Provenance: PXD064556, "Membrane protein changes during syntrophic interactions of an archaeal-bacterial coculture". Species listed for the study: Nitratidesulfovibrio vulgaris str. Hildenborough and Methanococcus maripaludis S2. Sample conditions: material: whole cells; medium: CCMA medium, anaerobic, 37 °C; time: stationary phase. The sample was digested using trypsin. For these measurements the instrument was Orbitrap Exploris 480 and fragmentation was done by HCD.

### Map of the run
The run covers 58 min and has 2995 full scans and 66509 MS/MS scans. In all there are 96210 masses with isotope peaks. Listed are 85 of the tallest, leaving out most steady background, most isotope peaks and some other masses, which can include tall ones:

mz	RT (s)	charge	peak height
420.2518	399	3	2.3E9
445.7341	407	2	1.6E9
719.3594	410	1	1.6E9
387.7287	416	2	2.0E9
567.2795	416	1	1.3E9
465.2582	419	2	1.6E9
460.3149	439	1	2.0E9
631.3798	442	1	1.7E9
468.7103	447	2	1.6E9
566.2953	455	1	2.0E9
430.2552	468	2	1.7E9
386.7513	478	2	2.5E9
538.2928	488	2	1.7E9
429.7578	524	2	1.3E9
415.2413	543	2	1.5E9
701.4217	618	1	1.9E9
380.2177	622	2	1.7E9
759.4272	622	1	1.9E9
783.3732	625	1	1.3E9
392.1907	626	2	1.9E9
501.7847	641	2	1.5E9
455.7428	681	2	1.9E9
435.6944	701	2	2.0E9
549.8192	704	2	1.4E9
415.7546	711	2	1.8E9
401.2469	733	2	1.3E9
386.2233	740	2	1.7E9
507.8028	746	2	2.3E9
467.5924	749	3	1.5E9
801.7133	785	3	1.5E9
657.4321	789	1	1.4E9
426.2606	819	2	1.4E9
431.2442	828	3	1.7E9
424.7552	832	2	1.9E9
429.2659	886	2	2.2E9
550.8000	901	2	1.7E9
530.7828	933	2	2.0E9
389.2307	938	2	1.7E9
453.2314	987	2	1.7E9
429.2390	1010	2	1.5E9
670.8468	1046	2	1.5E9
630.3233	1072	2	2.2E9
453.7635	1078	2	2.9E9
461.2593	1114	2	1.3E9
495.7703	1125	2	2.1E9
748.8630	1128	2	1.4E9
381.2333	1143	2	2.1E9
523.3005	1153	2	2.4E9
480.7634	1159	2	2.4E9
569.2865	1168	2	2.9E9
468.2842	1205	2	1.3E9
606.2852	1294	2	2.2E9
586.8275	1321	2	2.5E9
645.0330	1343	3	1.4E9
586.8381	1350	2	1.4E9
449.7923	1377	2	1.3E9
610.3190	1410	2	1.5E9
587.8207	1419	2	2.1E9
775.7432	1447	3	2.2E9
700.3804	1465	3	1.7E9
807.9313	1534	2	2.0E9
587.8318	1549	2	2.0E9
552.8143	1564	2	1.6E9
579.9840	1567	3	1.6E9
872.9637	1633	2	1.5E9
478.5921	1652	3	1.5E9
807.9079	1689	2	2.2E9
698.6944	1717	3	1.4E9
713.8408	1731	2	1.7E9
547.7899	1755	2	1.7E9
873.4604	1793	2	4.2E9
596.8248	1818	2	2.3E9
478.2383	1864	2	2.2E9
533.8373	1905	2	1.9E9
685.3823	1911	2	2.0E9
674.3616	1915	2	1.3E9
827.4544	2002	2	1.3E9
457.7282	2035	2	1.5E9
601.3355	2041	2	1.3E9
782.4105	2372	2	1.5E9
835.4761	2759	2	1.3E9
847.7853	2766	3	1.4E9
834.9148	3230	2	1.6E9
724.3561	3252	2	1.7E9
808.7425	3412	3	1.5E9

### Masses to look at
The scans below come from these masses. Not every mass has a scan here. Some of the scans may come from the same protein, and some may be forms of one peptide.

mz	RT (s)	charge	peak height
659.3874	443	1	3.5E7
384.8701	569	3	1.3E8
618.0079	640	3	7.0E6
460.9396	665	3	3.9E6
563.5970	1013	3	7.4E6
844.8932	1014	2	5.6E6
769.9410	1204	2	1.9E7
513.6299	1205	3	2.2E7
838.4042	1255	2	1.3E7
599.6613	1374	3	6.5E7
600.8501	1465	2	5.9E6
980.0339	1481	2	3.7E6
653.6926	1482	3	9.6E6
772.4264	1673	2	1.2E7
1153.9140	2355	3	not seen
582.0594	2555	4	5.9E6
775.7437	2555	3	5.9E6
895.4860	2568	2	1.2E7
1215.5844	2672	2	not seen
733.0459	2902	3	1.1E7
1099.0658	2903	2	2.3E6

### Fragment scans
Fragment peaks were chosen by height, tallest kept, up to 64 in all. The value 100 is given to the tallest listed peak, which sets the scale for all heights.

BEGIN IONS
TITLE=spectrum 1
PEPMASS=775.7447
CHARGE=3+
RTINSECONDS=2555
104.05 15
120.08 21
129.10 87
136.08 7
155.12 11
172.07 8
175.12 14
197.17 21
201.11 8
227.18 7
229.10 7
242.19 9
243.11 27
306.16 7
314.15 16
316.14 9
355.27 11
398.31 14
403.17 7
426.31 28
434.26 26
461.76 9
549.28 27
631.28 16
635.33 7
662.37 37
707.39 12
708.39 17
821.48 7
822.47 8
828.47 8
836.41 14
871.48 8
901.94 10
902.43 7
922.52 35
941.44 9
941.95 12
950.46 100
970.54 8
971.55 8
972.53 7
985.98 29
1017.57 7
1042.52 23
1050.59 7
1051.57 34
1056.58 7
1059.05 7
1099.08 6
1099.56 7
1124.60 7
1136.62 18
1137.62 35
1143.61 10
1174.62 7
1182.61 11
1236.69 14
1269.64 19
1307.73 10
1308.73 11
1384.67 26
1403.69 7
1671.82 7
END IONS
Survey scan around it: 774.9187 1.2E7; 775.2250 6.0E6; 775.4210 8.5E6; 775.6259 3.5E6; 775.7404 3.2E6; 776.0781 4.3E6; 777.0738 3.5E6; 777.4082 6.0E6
Fragment assignments: y1+ at 175.12, y2+ at 306.16, y3+ at 434.26, y4+ at 549.28, y5+ at 662.37, y7+ at 922.52, y7++ at 461.76, y8+ at 1051.57, y9+ at 1182.61, y10+ at 1269.64, y10++ at 635.33, y11+ at 1384.67, y14+ at 1671.82, y14++ at 836.41, y15++ at 901.94, y16++ at 950.46, y17++ at 985.98, y18++ at 1042.52, b2+ at 242.19, b3+ at 355.27, b4+ at 426.31, b8+ at 828.47, b10+ at 1056.58, b11+ at 1143.61, b13+ at 1403.69, y16-NH3++ at 941.95, a4+ at 398.31, internal IL at 227.18, internal PMSSID at 631.28, M immonium at 104.05, F immonium at 120.08
Assignment: KILAPMSSIDSMEFLLDKMR (99%)
From: Transcription termination factor Rho (rho, Q72BR3, Nitratidesulfovibrio vulgaris)

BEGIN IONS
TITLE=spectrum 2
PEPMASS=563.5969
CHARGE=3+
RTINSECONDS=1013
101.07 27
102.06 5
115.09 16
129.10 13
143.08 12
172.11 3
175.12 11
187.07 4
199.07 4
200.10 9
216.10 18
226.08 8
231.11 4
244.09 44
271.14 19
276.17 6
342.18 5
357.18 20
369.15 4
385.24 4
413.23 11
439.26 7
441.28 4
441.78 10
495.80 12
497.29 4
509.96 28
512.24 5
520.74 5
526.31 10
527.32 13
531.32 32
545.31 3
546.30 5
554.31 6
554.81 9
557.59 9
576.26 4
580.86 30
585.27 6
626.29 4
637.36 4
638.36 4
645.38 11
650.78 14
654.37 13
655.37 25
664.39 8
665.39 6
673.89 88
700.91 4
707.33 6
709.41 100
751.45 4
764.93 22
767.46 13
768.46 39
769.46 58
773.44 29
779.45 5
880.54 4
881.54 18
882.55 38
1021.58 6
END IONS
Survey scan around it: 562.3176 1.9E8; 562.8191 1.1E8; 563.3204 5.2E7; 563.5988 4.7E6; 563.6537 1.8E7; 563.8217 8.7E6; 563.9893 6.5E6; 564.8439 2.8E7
Fragment assignments: y1+ at 175.12, y4+ at 512.24, y5+ at 626.29, y9++ at 520.74, y10++ at 585.27, y11++ at 650.78, y12++ at 707.33, y10-H2O++ at 576.26, a1+ at 101.07, p-H2O+++ at 557.59, E immonium at 102.06
Assignment: QFIMENGDKNYSSR (90%)
From: Transcription termination factor Rho (rho, Q72BR3, Nitratidesulfovibrio vulgaris)
Probable second peptide in the scan: NEILQIHTR/2 at m/z 562.32, with b2+ at 244.09, y2+ at 276.17, b3+ at 357.18, y3+ at 413.23, y4+ at 526.31, y5+ at 654.37, y6+ at 767.46, y7+ at 880.54

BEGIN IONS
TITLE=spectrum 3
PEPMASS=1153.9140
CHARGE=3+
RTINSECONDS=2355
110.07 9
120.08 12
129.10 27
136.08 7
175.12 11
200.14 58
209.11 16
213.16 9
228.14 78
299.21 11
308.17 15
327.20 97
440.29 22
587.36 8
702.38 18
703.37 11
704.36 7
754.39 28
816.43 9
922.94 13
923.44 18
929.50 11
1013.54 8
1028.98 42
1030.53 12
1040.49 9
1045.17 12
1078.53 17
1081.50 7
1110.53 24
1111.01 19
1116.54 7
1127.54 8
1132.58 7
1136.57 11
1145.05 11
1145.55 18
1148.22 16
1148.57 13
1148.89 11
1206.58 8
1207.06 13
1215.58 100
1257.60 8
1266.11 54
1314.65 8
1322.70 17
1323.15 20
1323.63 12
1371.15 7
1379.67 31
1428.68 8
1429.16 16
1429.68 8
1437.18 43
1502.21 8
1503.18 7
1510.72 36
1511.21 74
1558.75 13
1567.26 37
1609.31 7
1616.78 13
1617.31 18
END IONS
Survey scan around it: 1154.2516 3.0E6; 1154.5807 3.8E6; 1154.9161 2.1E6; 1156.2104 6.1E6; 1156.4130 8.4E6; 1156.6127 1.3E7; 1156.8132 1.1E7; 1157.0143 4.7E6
Fragment assignments: y1+ at 175.12, y6+ at 754.39, y9+ at 1040.49, y15++ at 922.94, y17++ at 1028.98, y18++ at 1110.53, y20++ at 1215.58, y21++ at 1266.11, y23++ at 1379.67, y24++ at 1437.18, y25++ at 1510.72, y26++ at 1567.26, y26+++ at 1045.17, y27++ at 1616.78, b2+ at 228.14, b3+ at 327.20, b4+ at 440.29, b5+ at 587.36, b6+ at 702.38, b7+ at 816.43, b8+ at 929.50, y20-H2O++ at 1206.58, y20-NH3++ at 1207.06, y21-NH3++ at 1257.60, y23-NH3++ at 1371.15, y24-NH3++ at 1428.68, y25-NH3++ at 1502.21, y26-NH3++ at 1558.75, b9-NH3+ at 1013.54, a2+ at 200.14, a3+ at 299.21, p-NH3+++ at 1148.22, internal LV at 213.16, F immonium at 120.08, Y immonium at 136.08, y15++ 13C at 923.44, y25++ 13C at 1511.21
Assignment: NLVLFDNLTPIYPDRQFIMENGDKNYSSR (99%)
From: Transcription termination factor Rho (rho, Q72BR3, Nitratidesulfovibrio vulgaris)

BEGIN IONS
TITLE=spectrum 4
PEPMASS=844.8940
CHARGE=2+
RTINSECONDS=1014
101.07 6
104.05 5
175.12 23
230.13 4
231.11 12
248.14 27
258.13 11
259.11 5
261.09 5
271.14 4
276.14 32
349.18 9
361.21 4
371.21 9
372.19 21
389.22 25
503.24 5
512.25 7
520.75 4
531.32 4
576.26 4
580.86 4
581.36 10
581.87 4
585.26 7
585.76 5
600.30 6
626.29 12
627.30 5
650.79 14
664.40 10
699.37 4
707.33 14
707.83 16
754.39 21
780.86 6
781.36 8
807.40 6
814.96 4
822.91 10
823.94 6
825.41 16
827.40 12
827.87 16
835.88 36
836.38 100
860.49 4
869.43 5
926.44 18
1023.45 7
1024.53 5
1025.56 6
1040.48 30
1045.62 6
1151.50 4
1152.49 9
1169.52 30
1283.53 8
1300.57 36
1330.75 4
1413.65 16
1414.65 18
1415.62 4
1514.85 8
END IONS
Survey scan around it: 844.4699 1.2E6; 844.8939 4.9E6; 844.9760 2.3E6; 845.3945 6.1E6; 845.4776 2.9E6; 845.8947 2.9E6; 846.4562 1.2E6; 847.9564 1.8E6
Same neutral mass as scan 2, in a different charge state and at about the same time. Shared peaks include that scan's y1+, y4+, y5+, y9++, y10++, y11++ and y12++.
Fragment assignments: y1+ at 175.12, y3+ at 349.18, y4+ at 512.25, y5+ at 626.29, y6+ at 754.39, y8+ at 926.44, y9+ at 1040.48, y9++ at 520.75, y10+ at 1169.52, y10++ at 585.26, y11+ at 1300.57, y11++ at 650.79, y12+ at 1413.65, y12++ at 707.33, y13++ at 780.86, b2+ at 276.14, b3+ at 389.22, y9-NH3+ at 1023.45, y10-NH3+ at 1152.49, y10-H2O++ at 576.26, y11-NH3+ at 1283.53, b2-H2O+ at 258.13, b2-NH3+ at 259.11, b3-H2O+ at 371.21, b3-NH3+ at 372.19, b4-NH3+ at 503.24, a1+ at 101.07, a2+ at 248.14, p-NH3++ at 836.38, internal ME at 261.09, M immonium at 104.05, y12++ 13C at 707.83, y13++ 13C at 781.36, y12+ 13C at 1414.65
Assignment: QFIMENGDKNYSSR (99%)
From: Transcription termination factor Rho (rho, Q72BR3, Nitratidesulfovibrio vulgaris)

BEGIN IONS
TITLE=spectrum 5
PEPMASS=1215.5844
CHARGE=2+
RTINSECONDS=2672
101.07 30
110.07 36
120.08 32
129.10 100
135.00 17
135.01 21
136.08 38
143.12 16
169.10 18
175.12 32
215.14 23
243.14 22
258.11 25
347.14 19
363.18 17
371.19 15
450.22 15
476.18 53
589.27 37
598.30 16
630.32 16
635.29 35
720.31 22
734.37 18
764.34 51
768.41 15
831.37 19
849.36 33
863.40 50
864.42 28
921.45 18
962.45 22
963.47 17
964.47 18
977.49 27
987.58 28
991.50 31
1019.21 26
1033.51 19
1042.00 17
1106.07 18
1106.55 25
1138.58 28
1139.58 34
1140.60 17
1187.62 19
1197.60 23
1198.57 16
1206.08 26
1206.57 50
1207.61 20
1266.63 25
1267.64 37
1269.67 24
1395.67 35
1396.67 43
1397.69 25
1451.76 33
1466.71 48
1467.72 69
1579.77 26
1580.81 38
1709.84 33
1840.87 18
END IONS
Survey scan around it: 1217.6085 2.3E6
Fragment assignments: y1+ at 175.12, y3+ at 363.18, y4+ at 450.22, y6+ at 635.29, y7+ at 764.34, y8+ at 863.40, y9+ at 991.50, y10+ at 1138.58, y11+ at 1266.63, y12+ at 1395.67, y13+ at 1466.71, y14+ at 1579.77, b3+ at 347.14, b4+ at 476.18, b5+ at 589.27, b6+ at 720.31, b7+ at 849.36, b8+ at 962.45, p-NH3++ at 1206.08, internal QEL at 371.19, Q immonium at 101.07, F immonium at 120.08, y10+ 13C at 1139.58, p-NH3++ 13C at 1206.57, y11+ 13C at 1267.64, y12+ 13C at 1396.67
Assignment: SMQELMELAEQFKVENASGMR selected as M+2 (99%)
From: Transcription termination factor Rho (rho, Q72BR3, Nitratidesulfovibrio vulgaris)

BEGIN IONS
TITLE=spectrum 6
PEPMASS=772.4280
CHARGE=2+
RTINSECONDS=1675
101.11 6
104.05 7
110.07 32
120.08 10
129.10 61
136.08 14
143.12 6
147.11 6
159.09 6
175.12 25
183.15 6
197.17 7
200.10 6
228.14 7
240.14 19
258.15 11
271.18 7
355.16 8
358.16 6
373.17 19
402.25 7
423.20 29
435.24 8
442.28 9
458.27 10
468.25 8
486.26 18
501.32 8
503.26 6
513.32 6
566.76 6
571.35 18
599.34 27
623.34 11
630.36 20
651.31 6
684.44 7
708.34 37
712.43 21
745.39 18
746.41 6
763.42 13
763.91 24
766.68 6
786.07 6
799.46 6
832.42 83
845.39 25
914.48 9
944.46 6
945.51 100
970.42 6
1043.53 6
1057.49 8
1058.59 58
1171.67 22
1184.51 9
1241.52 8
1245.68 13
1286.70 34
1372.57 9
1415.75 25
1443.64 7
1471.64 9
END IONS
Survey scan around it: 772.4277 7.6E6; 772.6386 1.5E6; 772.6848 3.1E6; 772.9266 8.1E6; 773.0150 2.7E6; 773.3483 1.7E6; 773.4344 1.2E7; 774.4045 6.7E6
Fragment assignments: y1+ at 175.12, y3+ at 402.25, y4+ at 501.32, y5+ at 630.36, y6+ at 745.39, y7+ at 832.42, y8+ at 945.51, y9+ at 1058.59, y10+ at 1171.67, y11+ at 1286.70, y12+ at 1415.75, b2+ at 258.15, b3+ at 373.17, b4+ at 486.26, b5+ at 599.34, b6+ at 712.43, b7+ at 799.46, b8+ at 914.48, b9+ at 1043.53, b2-H2O+ at 240.14, b3-H2O+ at 355.16, b4-H2O+ at 468.25, a1+ at 101.11, a5+ at 571.35, p-H2O++ at 763.42, p-NH3++ at 763.91, internal LN at 228.14, internal EDL at 358.16
Assignment: KEDLLLSDEVLNR (99%)
From: Transcription termination factor Rho (rho, Q72BR3, Nitratidesulfovibrio vulgaris)

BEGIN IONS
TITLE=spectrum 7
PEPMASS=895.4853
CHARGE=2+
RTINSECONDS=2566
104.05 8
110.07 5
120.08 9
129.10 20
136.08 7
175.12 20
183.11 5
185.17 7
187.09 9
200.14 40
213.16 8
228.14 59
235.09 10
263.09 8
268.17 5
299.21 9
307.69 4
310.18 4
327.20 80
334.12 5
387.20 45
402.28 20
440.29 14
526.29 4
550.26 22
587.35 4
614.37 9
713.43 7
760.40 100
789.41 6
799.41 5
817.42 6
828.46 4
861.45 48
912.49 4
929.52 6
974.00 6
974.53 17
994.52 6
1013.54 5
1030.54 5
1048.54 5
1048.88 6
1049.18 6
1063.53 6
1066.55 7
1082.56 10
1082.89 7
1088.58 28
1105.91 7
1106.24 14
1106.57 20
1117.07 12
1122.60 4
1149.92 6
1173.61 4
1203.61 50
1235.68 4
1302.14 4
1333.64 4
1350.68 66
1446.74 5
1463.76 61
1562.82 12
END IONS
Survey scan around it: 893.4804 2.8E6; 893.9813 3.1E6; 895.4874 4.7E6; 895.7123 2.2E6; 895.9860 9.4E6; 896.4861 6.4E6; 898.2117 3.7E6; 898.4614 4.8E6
Compared with scan 3, the neutral mass is about 1669.76 Da lighter. Recurring here: that scan's b2+, b3+, b4+, b8+ and y1+.
Fragment assignments: y1+ at 175.12, y3+ at 387.20, y4+ at 550.26, y6+ at 760.40, y7+ at 861.45, y8+ at 974.53, y9+ at 1088.58, y10+ at 1203.61, y11+ at 1350.68, y12+ at 1463.76, y13+ at 1562.82, b2+ at 228.14, b3+ at 327.20, b4+ at 440.29, b8+ at 929.52, y11-NH3+ at 1333.64, y12-NH3+ at 1446.74, b3-NH3+ at 310.18, b7-NH3+ at 799.41, b8-NH3+ at 912.49, b9-NH3+ at 1013.54, a2+ at 200.14, a3+ at 299.21, internal LV-CO at 185.17, internal LV at 213.16, F immonium at 120.08, Y immonium at 136.08
Assignment: NLVLFDNLTPIYPDR (99%)
From: Transcription termination factor Rho (rho, Q72BR3, Nitratidesulfovibrio vulgaris)

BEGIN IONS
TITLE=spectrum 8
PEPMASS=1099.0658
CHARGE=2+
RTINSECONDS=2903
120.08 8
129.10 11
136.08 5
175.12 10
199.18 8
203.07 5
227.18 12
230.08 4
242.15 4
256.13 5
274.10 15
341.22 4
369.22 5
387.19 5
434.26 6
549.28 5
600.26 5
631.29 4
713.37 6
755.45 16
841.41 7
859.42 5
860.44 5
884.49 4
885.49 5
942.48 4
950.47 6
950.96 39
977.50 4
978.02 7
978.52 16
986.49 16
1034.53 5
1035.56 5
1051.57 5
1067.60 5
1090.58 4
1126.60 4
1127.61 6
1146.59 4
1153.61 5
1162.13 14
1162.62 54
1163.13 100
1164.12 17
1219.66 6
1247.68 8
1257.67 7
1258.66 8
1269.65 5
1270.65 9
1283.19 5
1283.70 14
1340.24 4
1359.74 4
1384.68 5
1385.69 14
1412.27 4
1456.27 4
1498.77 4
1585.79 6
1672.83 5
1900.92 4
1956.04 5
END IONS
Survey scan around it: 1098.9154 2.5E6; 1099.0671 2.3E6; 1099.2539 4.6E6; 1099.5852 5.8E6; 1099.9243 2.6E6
Against scan 1, the neutral mass is about 128.10 Da lighter. Shared peaks include that scan's y1+, y3+, y4+, y8+, y10+, y11+ and y16++. Shifted by that mass: scan 1's b3+ to 227.18 (b2+ here).
Fragment assignments: y1+ at 175.12, y3+ at 434.26, y4+ at 549.28, y8+ at 1051.57, y10+ at 1269.65, y11+ at 1384.68, y16++ at 950.47, b2+ at 227.18, y8-NH3+ at 1034.53, a2+ at 199.18, F immonium at 120.08
Assignment: ILAPMSSIDSMEFLLDKMR (90%)
From: Transcription termination factor Rho (rho, Q72BR3, Nitratidesulfovibrio vulgaris)
Probable second peptide in the scan: SDALSGSLAGIPGTLPETLEKMEIEPQLLER/3 at m/z 1098.92, with b2+ at 203.07, b3+ at 274.10, b4+ at 387.19, y6+ at 755.45, b10+ at 859.42, y7+ at 884.49, y10+ at 1257.67

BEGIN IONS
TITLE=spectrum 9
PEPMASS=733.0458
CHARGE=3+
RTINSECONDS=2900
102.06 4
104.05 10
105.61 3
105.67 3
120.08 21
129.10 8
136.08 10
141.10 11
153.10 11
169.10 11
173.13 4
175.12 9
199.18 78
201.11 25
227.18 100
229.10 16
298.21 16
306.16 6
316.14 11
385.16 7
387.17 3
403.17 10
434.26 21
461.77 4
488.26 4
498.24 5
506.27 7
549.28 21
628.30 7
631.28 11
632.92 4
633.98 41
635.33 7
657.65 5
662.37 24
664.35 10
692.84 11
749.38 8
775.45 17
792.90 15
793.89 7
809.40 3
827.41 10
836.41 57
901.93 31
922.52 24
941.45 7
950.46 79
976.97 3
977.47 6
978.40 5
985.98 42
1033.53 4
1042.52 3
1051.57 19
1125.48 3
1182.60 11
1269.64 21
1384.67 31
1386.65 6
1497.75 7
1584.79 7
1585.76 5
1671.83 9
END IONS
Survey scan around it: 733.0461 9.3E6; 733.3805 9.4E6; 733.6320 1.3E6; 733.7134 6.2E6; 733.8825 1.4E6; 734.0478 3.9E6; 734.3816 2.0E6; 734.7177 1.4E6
The same neutral mass as scan 8, at another charge and at about the same time. The peaks in common include that scan's b2+, y1+, y3+, y4+, y8+, y10+, y11+ and y16++.
Fragment assignments: y1+ at 175.12, y2+ at 306.16, y3+ at 434.26, y4+ at 549.28, y5+ at 662.37, y6+ at 775.45, y7+ at 922.52, y7++ at 461.77, y8+ at 1051.57, y9+ at 1182.60, y10+ at 1269.64, y10++ at 635.33, y11+ at 1384.67, y11++ at 692.84, y12+ at 1497.75, y12++ at 749.38, y13+ at 1584.79, y13++ at 792.90, y14+ at 1671.83, y14++ at 836.41, y15++ at 901.93, y16++ at 950.46, y16+++ at 633.98, y17++ at 985.98, y17+++ at 657.65, y18++ at 1042.52, b2+ at 227.18, b3+ at 298.21, y14-H2O++ at 827.41, y17-H2O++ at 976.97, y17-NH3++ at 977.47, a2+ at 199.18, internal AP-CO at 141.10, internal AP at 169.10, internal PM-CO at 201.11, internal PM at 229.10, internal PMS at 316.14, internal APMS at 387.17, internal PMSS at 403.17, internal LDKM at 488.26, internal PMSSID at 631.28, E immonium at 102.06, M immonium at 104.05, F immonium at 120.08
Assignment: ILAPMSSIDSMEFLLDKMR (99%)
From: Transcription termination factor Rho (rho, Q72BR3, Nitratidesulfovibrio vulgaris)

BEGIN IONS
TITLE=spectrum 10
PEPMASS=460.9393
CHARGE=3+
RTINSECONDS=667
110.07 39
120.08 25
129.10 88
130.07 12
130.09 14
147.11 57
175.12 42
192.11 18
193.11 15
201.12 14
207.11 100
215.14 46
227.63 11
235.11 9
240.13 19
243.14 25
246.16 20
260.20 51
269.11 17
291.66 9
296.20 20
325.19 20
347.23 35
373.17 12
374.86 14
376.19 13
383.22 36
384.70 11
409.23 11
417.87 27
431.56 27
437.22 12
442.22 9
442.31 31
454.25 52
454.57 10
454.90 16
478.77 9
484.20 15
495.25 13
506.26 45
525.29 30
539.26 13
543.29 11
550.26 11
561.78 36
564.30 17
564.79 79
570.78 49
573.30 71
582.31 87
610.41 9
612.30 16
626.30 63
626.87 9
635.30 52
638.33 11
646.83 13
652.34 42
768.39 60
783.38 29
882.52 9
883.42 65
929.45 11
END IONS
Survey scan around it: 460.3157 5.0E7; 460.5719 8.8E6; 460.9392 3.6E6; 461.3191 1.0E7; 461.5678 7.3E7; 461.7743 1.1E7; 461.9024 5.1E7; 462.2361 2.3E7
Fragment assignments: y1+ at 147.11, y5+ at 610.41, y8+ at 882.52, y12++ at 626.87, y1-H2O+ at 129.10, y1-NH3+ at 130.09
Assignment: KGDVVSGQIRPPK (90%)
From: Transcription termination factor Rho (rho, Q72BR3, Nitratidesulfovibrio vulgaris)

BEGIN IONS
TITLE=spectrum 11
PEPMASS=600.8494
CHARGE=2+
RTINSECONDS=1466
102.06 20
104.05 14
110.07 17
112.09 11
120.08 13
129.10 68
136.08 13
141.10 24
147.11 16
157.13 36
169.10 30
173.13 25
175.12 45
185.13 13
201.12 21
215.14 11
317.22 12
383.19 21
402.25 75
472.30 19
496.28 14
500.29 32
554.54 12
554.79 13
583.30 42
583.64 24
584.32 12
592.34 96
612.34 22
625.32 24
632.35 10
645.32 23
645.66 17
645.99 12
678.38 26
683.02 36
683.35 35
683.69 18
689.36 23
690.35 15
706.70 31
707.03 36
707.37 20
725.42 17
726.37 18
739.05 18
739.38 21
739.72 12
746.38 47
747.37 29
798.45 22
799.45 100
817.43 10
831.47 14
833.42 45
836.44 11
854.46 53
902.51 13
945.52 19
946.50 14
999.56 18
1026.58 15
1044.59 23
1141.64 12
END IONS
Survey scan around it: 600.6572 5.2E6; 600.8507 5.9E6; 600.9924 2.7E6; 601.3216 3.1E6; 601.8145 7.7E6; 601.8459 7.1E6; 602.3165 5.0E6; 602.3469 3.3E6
Fragment assignments: y1+ at 175.12, y3+ at 402.25, y7+ at 798.45, y8+ at 945.52, y9+ at 1044.59, b7+ at 799.45, b9+ at 1026.58, p-NH3++ at 592.34, R-NH3 immonium at 112.09, F immonium at 120.08
Assignment: RVFPAIDINR (99%)
From: Transcription termination factor Rho (rho, Q72BR3, Nitratidesulfovibrio vulgaris)
Probable second peptide in the scan: KTPGVEIEISGGGSGNGIK/3 at m/z 600.66, with y1+ at 147.11, y3+ at 317.22, b6+ at 612.34, y8+ at 689.36, b7+ at 725.42, y9+ at 746.38, y10+ at 833.42, b8+ at 854.46, y11+ at 946.50

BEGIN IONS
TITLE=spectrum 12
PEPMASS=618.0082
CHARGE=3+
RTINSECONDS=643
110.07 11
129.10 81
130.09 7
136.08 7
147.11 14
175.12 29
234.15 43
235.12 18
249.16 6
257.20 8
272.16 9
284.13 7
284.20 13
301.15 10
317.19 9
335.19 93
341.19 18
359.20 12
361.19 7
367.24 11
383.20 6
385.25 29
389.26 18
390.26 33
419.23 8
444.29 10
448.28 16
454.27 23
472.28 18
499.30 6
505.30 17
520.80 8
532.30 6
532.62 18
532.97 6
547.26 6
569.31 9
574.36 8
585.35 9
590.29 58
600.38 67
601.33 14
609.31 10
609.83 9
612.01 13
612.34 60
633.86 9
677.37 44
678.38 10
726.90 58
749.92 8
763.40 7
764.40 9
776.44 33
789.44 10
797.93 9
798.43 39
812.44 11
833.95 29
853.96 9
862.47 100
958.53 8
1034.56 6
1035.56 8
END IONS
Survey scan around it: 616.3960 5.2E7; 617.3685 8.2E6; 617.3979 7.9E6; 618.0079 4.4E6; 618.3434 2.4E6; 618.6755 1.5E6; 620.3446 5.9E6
Fragment assignments: y1+ at 175.12, y3+ at 361.19, y7+ at 812.44, y11++ at 633.86, y12++ at 677.37, y13++ at 726.90, y14++ at 776.44, y15++ at 833.95, y16++ at 862.47, b3+ at 301.15, b5+ at 499.30, b10++ at 520.80, b11++ at 569.31, y9-H2O++ at 532.30, y16-NH3++ at 853.96, b3-NH3+ at 284.13, b4-NH3+ at 383.20, p-H2O+++ at 612.01, p-NH3+++ at 612.34
Assignment: KGDVVSGQIRPPKEGER (99%)
From: Transcription termination factor Rho (rho, Q72BR3, Nitratidesulfovibrio vulgaris)

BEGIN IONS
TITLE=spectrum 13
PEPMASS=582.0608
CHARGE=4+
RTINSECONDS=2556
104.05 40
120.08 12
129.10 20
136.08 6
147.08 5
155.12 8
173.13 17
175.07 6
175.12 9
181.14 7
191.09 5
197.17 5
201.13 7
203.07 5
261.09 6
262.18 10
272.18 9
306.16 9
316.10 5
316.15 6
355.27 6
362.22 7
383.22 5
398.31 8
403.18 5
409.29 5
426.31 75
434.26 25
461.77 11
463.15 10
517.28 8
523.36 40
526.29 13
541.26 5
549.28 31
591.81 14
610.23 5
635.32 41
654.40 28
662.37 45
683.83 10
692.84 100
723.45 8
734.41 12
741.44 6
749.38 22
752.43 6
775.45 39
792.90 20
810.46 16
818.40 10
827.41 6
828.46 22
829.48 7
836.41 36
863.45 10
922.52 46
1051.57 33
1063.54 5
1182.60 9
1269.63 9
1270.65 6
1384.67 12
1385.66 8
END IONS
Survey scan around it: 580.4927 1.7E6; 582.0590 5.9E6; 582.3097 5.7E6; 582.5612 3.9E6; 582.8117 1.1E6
The same neutral mass as scan 1, in a different charge state and at about the same time. The peaks in common include scan 1's y7+, y7++, y8+, y9+, y10+, y10++, y11+ and y14++.
Fragment assignments: y1+ at 175.12, y2+ at 306.16, y3+ at 434.26, y4+ at 549.28, y5+ at 662.37, y6+ at 775.45, y7+ at 922.52, y7++ at 461.77, y8+ at 1051.57, y8++ at 526.29, y9+ at 1182.60, y9++ at 591.81, y10+ at 1269.63, y10++ at 635.32, y11+ at 1384.67, y11++ at 692.84, y12++ at 749.38, y13++ at 792.90, y14++ at 836.41, b3+ at 355.27, b4+ at 426.31, b5+ at 523.36, b5++ at 262.18, b6+ at 654.40, b7+ at 741.44, b8+ at 828.46, y8-H2O++ at 517.28, y11-H2O++ at 683.83, y14-H2O++ at 827.41, b7-H2O++ at 362.22, b8-H2O+ at 810.46, a4+ at 398.31, internal SS-CO at 147.08, internal SI-CO at 173.13, internal SS at 175.07, internal SI at 201.13, internal DS at 203.07, internal ME at 261.09, internal SSID at 403.18, M immonium at 104.05, F immonium at 120.08
Assignment: KILAPMSSIDSMEFLLDKMR (99%)
From: Transcription termination factor Rho (rho, Q72BR3, Nitratidesulfovibrio vulgaris)

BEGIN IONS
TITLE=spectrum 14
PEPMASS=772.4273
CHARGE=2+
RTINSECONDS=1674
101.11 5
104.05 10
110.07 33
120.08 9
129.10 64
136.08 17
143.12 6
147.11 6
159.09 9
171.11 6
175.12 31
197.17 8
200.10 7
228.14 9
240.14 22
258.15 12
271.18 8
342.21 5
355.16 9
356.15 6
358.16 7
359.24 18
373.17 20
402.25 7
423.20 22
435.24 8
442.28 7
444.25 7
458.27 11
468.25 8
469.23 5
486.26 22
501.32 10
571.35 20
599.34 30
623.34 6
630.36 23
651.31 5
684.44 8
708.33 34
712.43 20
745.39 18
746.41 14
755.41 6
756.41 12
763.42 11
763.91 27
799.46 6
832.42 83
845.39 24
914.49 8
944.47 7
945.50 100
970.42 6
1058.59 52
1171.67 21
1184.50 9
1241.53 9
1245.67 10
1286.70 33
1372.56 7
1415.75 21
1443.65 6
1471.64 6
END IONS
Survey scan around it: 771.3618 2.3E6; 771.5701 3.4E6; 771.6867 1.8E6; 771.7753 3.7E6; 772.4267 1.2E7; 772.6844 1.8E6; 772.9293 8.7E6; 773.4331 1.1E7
The same precursor as scan 6 and at about the same time. Shared peaks include that scan's y5+, y6+, y7+, y8+, y9+, y10+, y11+ and y12+.
Fragment assignments: y1+ at 175.12, y3+ at 402.25, y4+ at 501.32, y5+ at 630.36, y6+ at 745.39, y7+ at 832.42, y8+ at 945.50, y9+ at 1058.59, y10+ at 1171.67, y11+ at 1286.70, y12+ at 1415.75, b2+ at 258.15, b3+ at 373.17, b4+ at 486.26, b5+ at 599.34, b6+ at 712.43, b7+ at 799.46, b8+ at 914.49, b2-H2O+ at 240.14, b3-H2O+ at 355.16, b3-NH3+ at 356.15, b4-H2O+ at 468.25, b4-NH3+ at 469.23, a1+ at 101.11, a4+ at 458.27, a5+ at 571.35, p-H2O++ at 763.42, p-NH3++ at 763.91, internal LN at 228.14, internal DLL at 342.21, internal EDL at 358.16
Assignment: KEDLLLSDEVLNR (99%)
From: Transcription termination factor Rho (rho, Q72BR3, Nitratidesulfovibrio vulgaris)

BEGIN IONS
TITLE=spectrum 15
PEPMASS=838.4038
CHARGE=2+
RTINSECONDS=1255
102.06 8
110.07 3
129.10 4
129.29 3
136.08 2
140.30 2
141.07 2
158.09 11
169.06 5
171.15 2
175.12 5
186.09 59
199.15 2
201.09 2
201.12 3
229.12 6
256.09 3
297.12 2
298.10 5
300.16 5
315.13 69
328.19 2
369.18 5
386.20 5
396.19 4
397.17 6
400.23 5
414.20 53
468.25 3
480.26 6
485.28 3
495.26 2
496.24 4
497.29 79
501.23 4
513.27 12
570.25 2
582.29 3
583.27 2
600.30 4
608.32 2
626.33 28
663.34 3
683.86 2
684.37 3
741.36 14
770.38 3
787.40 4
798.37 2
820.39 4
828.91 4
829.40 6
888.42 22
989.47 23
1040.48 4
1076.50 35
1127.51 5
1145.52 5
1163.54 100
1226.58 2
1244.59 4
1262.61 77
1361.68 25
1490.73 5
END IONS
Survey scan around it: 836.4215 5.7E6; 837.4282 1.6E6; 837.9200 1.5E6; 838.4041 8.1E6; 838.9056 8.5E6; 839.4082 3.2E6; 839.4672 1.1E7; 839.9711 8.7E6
Fragment assignments: y1+ at 175.12, y3+ at 400.23, y4+ at 497.29, y5+ at 626.33, y6+ at 741.36, y7+ at 888.42, y8+ at 989.47, y9+ at 1076.50, y10+ at 1163.54, y11+ at 1262.61, y12+ at 1361.68, y13+ at 1490.73, b2+ at 186.09, b3+ at 315.13, b4+ at 414.20, b5+ at 513.27, b6+ at 600.30, y4-NH3+ at 480.26, y5-H2O+ at 608.32, y10-H2O+ at 1145.52, y11-H2O+ at 1244.59, b2-NH3+ at 169.06, b3-H2O+ at 297.12, b3-NH3+ at 298.10, b4-H2O+ at 396.19, b5-H2O+ at 495.26, b5-NH3+ at 496.24, b6-H2O+ at 582.29, b6-NH3+ at 583.27, b8-H2O+ at 770.38, a2+ at 158.09, a4+ at 386.20, p-H2O++ at 829.40, internal VV-CO at 171.15, internal VV at 199.15, internal AE at 201.09, internal EV-CO at 201.12, internal EV at 229.12, internal AEV at 300.16, internal EVV at 328.19, E immonium at 102.06
Assignment: NAEVVSSTFDEPPQR (99%)
From: Transcription termination factor Rho (rho, Q72BR3, Nitratidesulfovibrio vulgaris)

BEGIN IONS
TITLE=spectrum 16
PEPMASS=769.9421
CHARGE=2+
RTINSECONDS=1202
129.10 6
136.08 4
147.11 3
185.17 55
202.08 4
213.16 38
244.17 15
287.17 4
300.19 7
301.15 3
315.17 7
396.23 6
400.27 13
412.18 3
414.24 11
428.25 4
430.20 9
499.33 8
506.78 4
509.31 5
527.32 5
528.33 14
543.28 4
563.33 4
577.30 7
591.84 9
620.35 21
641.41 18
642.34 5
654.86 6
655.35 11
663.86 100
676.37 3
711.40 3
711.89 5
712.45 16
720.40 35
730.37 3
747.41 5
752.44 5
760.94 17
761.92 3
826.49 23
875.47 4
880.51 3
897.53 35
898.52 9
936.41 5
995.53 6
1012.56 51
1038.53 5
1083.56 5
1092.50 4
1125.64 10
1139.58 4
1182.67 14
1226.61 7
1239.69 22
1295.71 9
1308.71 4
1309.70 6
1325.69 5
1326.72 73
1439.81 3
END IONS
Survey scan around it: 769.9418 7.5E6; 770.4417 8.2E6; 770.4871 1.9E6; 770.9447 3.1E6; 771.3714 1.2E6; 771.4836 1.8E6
Fragment assignments: y1+ at 147.11, y2+ at 244.17, y3+ at 400.27, y4+ at 528.33, y5+ at 641.41, y6+ at 712.45, y7+ at 826.49, y8+ at 897.53, y9+ at 1012.56, y9++ at 506.78, y10+ at 1125.64, y10++ at 563.33, y11+ at 1182.67, y11++ at 591.84, y12+ at 1239.69, y12++ at 620.35, y13+ at 1326.72, y13++ at 663.86, y14+ at 1439.81, y14++ at 720.40, b2+ at 213.16, b3+ at 300.19, b5+ at 414.24, b6+ at 527.32, b13+ at 1295.71, y1-H2O+ at 129.10, y8-NH3+ at 880.51, y9-NH3+ at 995.53, y13-H2O+ at 1308.71, y13-NH3+ at 1309.70, y13-H2O++ at 654.86, y13-NH3++ at 655.35, y14-H2O++ at 711.40, y14-NH3++ at 711.89, b5-H2O+ at 396.23, b6-H2O+ at 509.31, a2+ at 185.17, a6+ at 499.33, p-H2O++ at 760.94, internal SGG at 202.08, internal LSGG at 315.17
Assignment: VLSGGLDANALQRPK (99%)
From: Transcription termination factor Rho (rho, Q72BR3, Nitratidesulfovibrio vulgaris)
Probable second peptide in the scan: VIVSTYQAVSGTGQK/2 at m/z 769.42, with y6+ at 577.30, y7+ at 676.37, y9+ at 875.47, y10+ at 1038.53, y11+ at 1139.58, y12+ at 1226.61

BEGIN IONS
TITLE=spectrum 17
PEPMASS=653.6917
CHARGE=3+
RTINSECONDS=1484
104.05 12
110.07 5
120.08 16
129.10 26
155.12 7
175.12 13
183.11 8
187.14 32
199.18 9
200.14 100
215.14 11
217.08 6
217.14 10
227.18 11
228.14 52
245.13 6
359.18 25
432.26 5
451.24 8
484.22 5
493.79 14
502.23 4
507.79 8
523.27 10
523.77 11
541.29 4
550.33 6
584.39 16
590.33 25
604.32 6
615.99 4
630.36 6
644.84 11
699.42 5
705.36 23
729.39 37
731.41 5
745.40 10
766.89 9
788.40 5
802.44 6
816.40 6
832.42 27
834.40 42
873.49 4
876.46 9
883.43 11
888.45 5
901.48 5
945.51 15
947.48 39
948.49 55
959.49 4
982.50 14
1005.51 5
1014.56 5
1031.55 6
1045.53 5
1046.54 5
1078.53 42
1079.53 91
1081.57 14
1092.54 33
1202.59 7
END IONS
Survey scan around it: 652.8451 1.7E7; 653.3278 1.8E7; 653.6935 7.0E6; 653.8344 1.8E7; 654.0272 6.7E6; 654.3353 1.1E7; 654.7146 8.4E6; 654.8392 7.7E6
Compared with scan 6, this peptide measures about 415.21 Da heavier. Recurring here: scan 6's y1+, y5+, y6+, y7+ and y8+. Shifted by that mass: that scan's b3+ to 788.40 (b7+ here), b4+ to 901.48 (b8+ here), b5+ to 1014.56 (b9+ here).
Fragment assignments: y1+ at 175.12, y5+ at 630.36, y6+ at 745.40, y7+ at 832.42, y8+ at 945.51, b7+ at 788.40, b8+ at 901.48, b8++ at 451.24, b9+ at 1014.56, b9++ at 507.79, a8+ at 873.49
Assignment: TGTRKEDLLLSDEVLNR (90%)
From: Transcription termination factor Rho (rho, Q72BR3, Nitratidesulfovibrio vulgaris)
Probable second peptide in the scan: NIMLEDGTGSIR/2 at m/z 653.33, with b2+ at 228.14, b3+ at 359.18, y4+ at 432.26, y6+ at 590.33, y7+ at 705.36, y8+ at 834.40, y9+ at 947.48, y10+ at 1078.53

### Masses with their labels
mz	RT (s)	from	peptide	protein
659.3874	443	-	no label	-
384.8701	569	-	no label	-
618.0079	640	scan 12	KGDVVSGQIRPPKEGER	rho
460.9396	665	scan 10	KGDVVSGQIRPPK	rho
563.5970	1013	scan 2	QFIMENGDKNYSSR	rho
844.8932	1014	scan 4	QFIMENGDKNYSSR	rho
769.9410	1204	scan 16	VLSGGLDANALQRPK	rho
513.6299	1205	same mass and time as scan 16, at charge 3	VLSGGLDANALQRPK	rho
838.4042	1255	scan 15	NAEVVSSTFDEPPQR	rho
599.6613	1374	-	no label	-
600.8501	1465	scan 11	RVFPAIDINR	rho
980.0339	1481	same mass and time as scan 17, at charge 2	TGTRKEDLLLSDEVLNR	rho
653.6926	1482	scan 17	TGTRKEDLLLSDEVLNR	rho
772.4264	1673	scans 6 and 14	KEDLLLSDEVLNR	rho
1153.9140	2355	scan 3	NLVLFDNLTPIYPDRQFIMENGDKNYSSR	rho
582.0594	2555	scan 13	KILAPMSSIDSMEFLLDKMR	rho
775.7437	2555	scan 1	KILAPMSSIDSMEFLLDKMR	rho
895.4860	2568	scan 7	NLVLFDNLTPIYPDR	rho
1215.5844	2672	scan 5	SMQELMELAEQFKVENASGMR selected as M+2	rho
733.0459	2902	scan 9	ILAPMSSIDSMEFLLDKMR	rho
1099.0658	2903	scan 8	ILAPMSSIDSMEFLLDKMR	rho

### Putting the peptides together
- Scans 1, 2, 3, 4, 5, 6, 7, 8, 9, 10, 11, 12, 13, 14, 15, 16 and 17: 13 peptides of Transcription termination factor Rho (rho, Q72BR3, Nitratidesulfovibrio vulgaris). These scans cover residues 10-30, 93-109, 129-157, 222-236, 282-296, 351-377 and 383-402 of its 416 residues.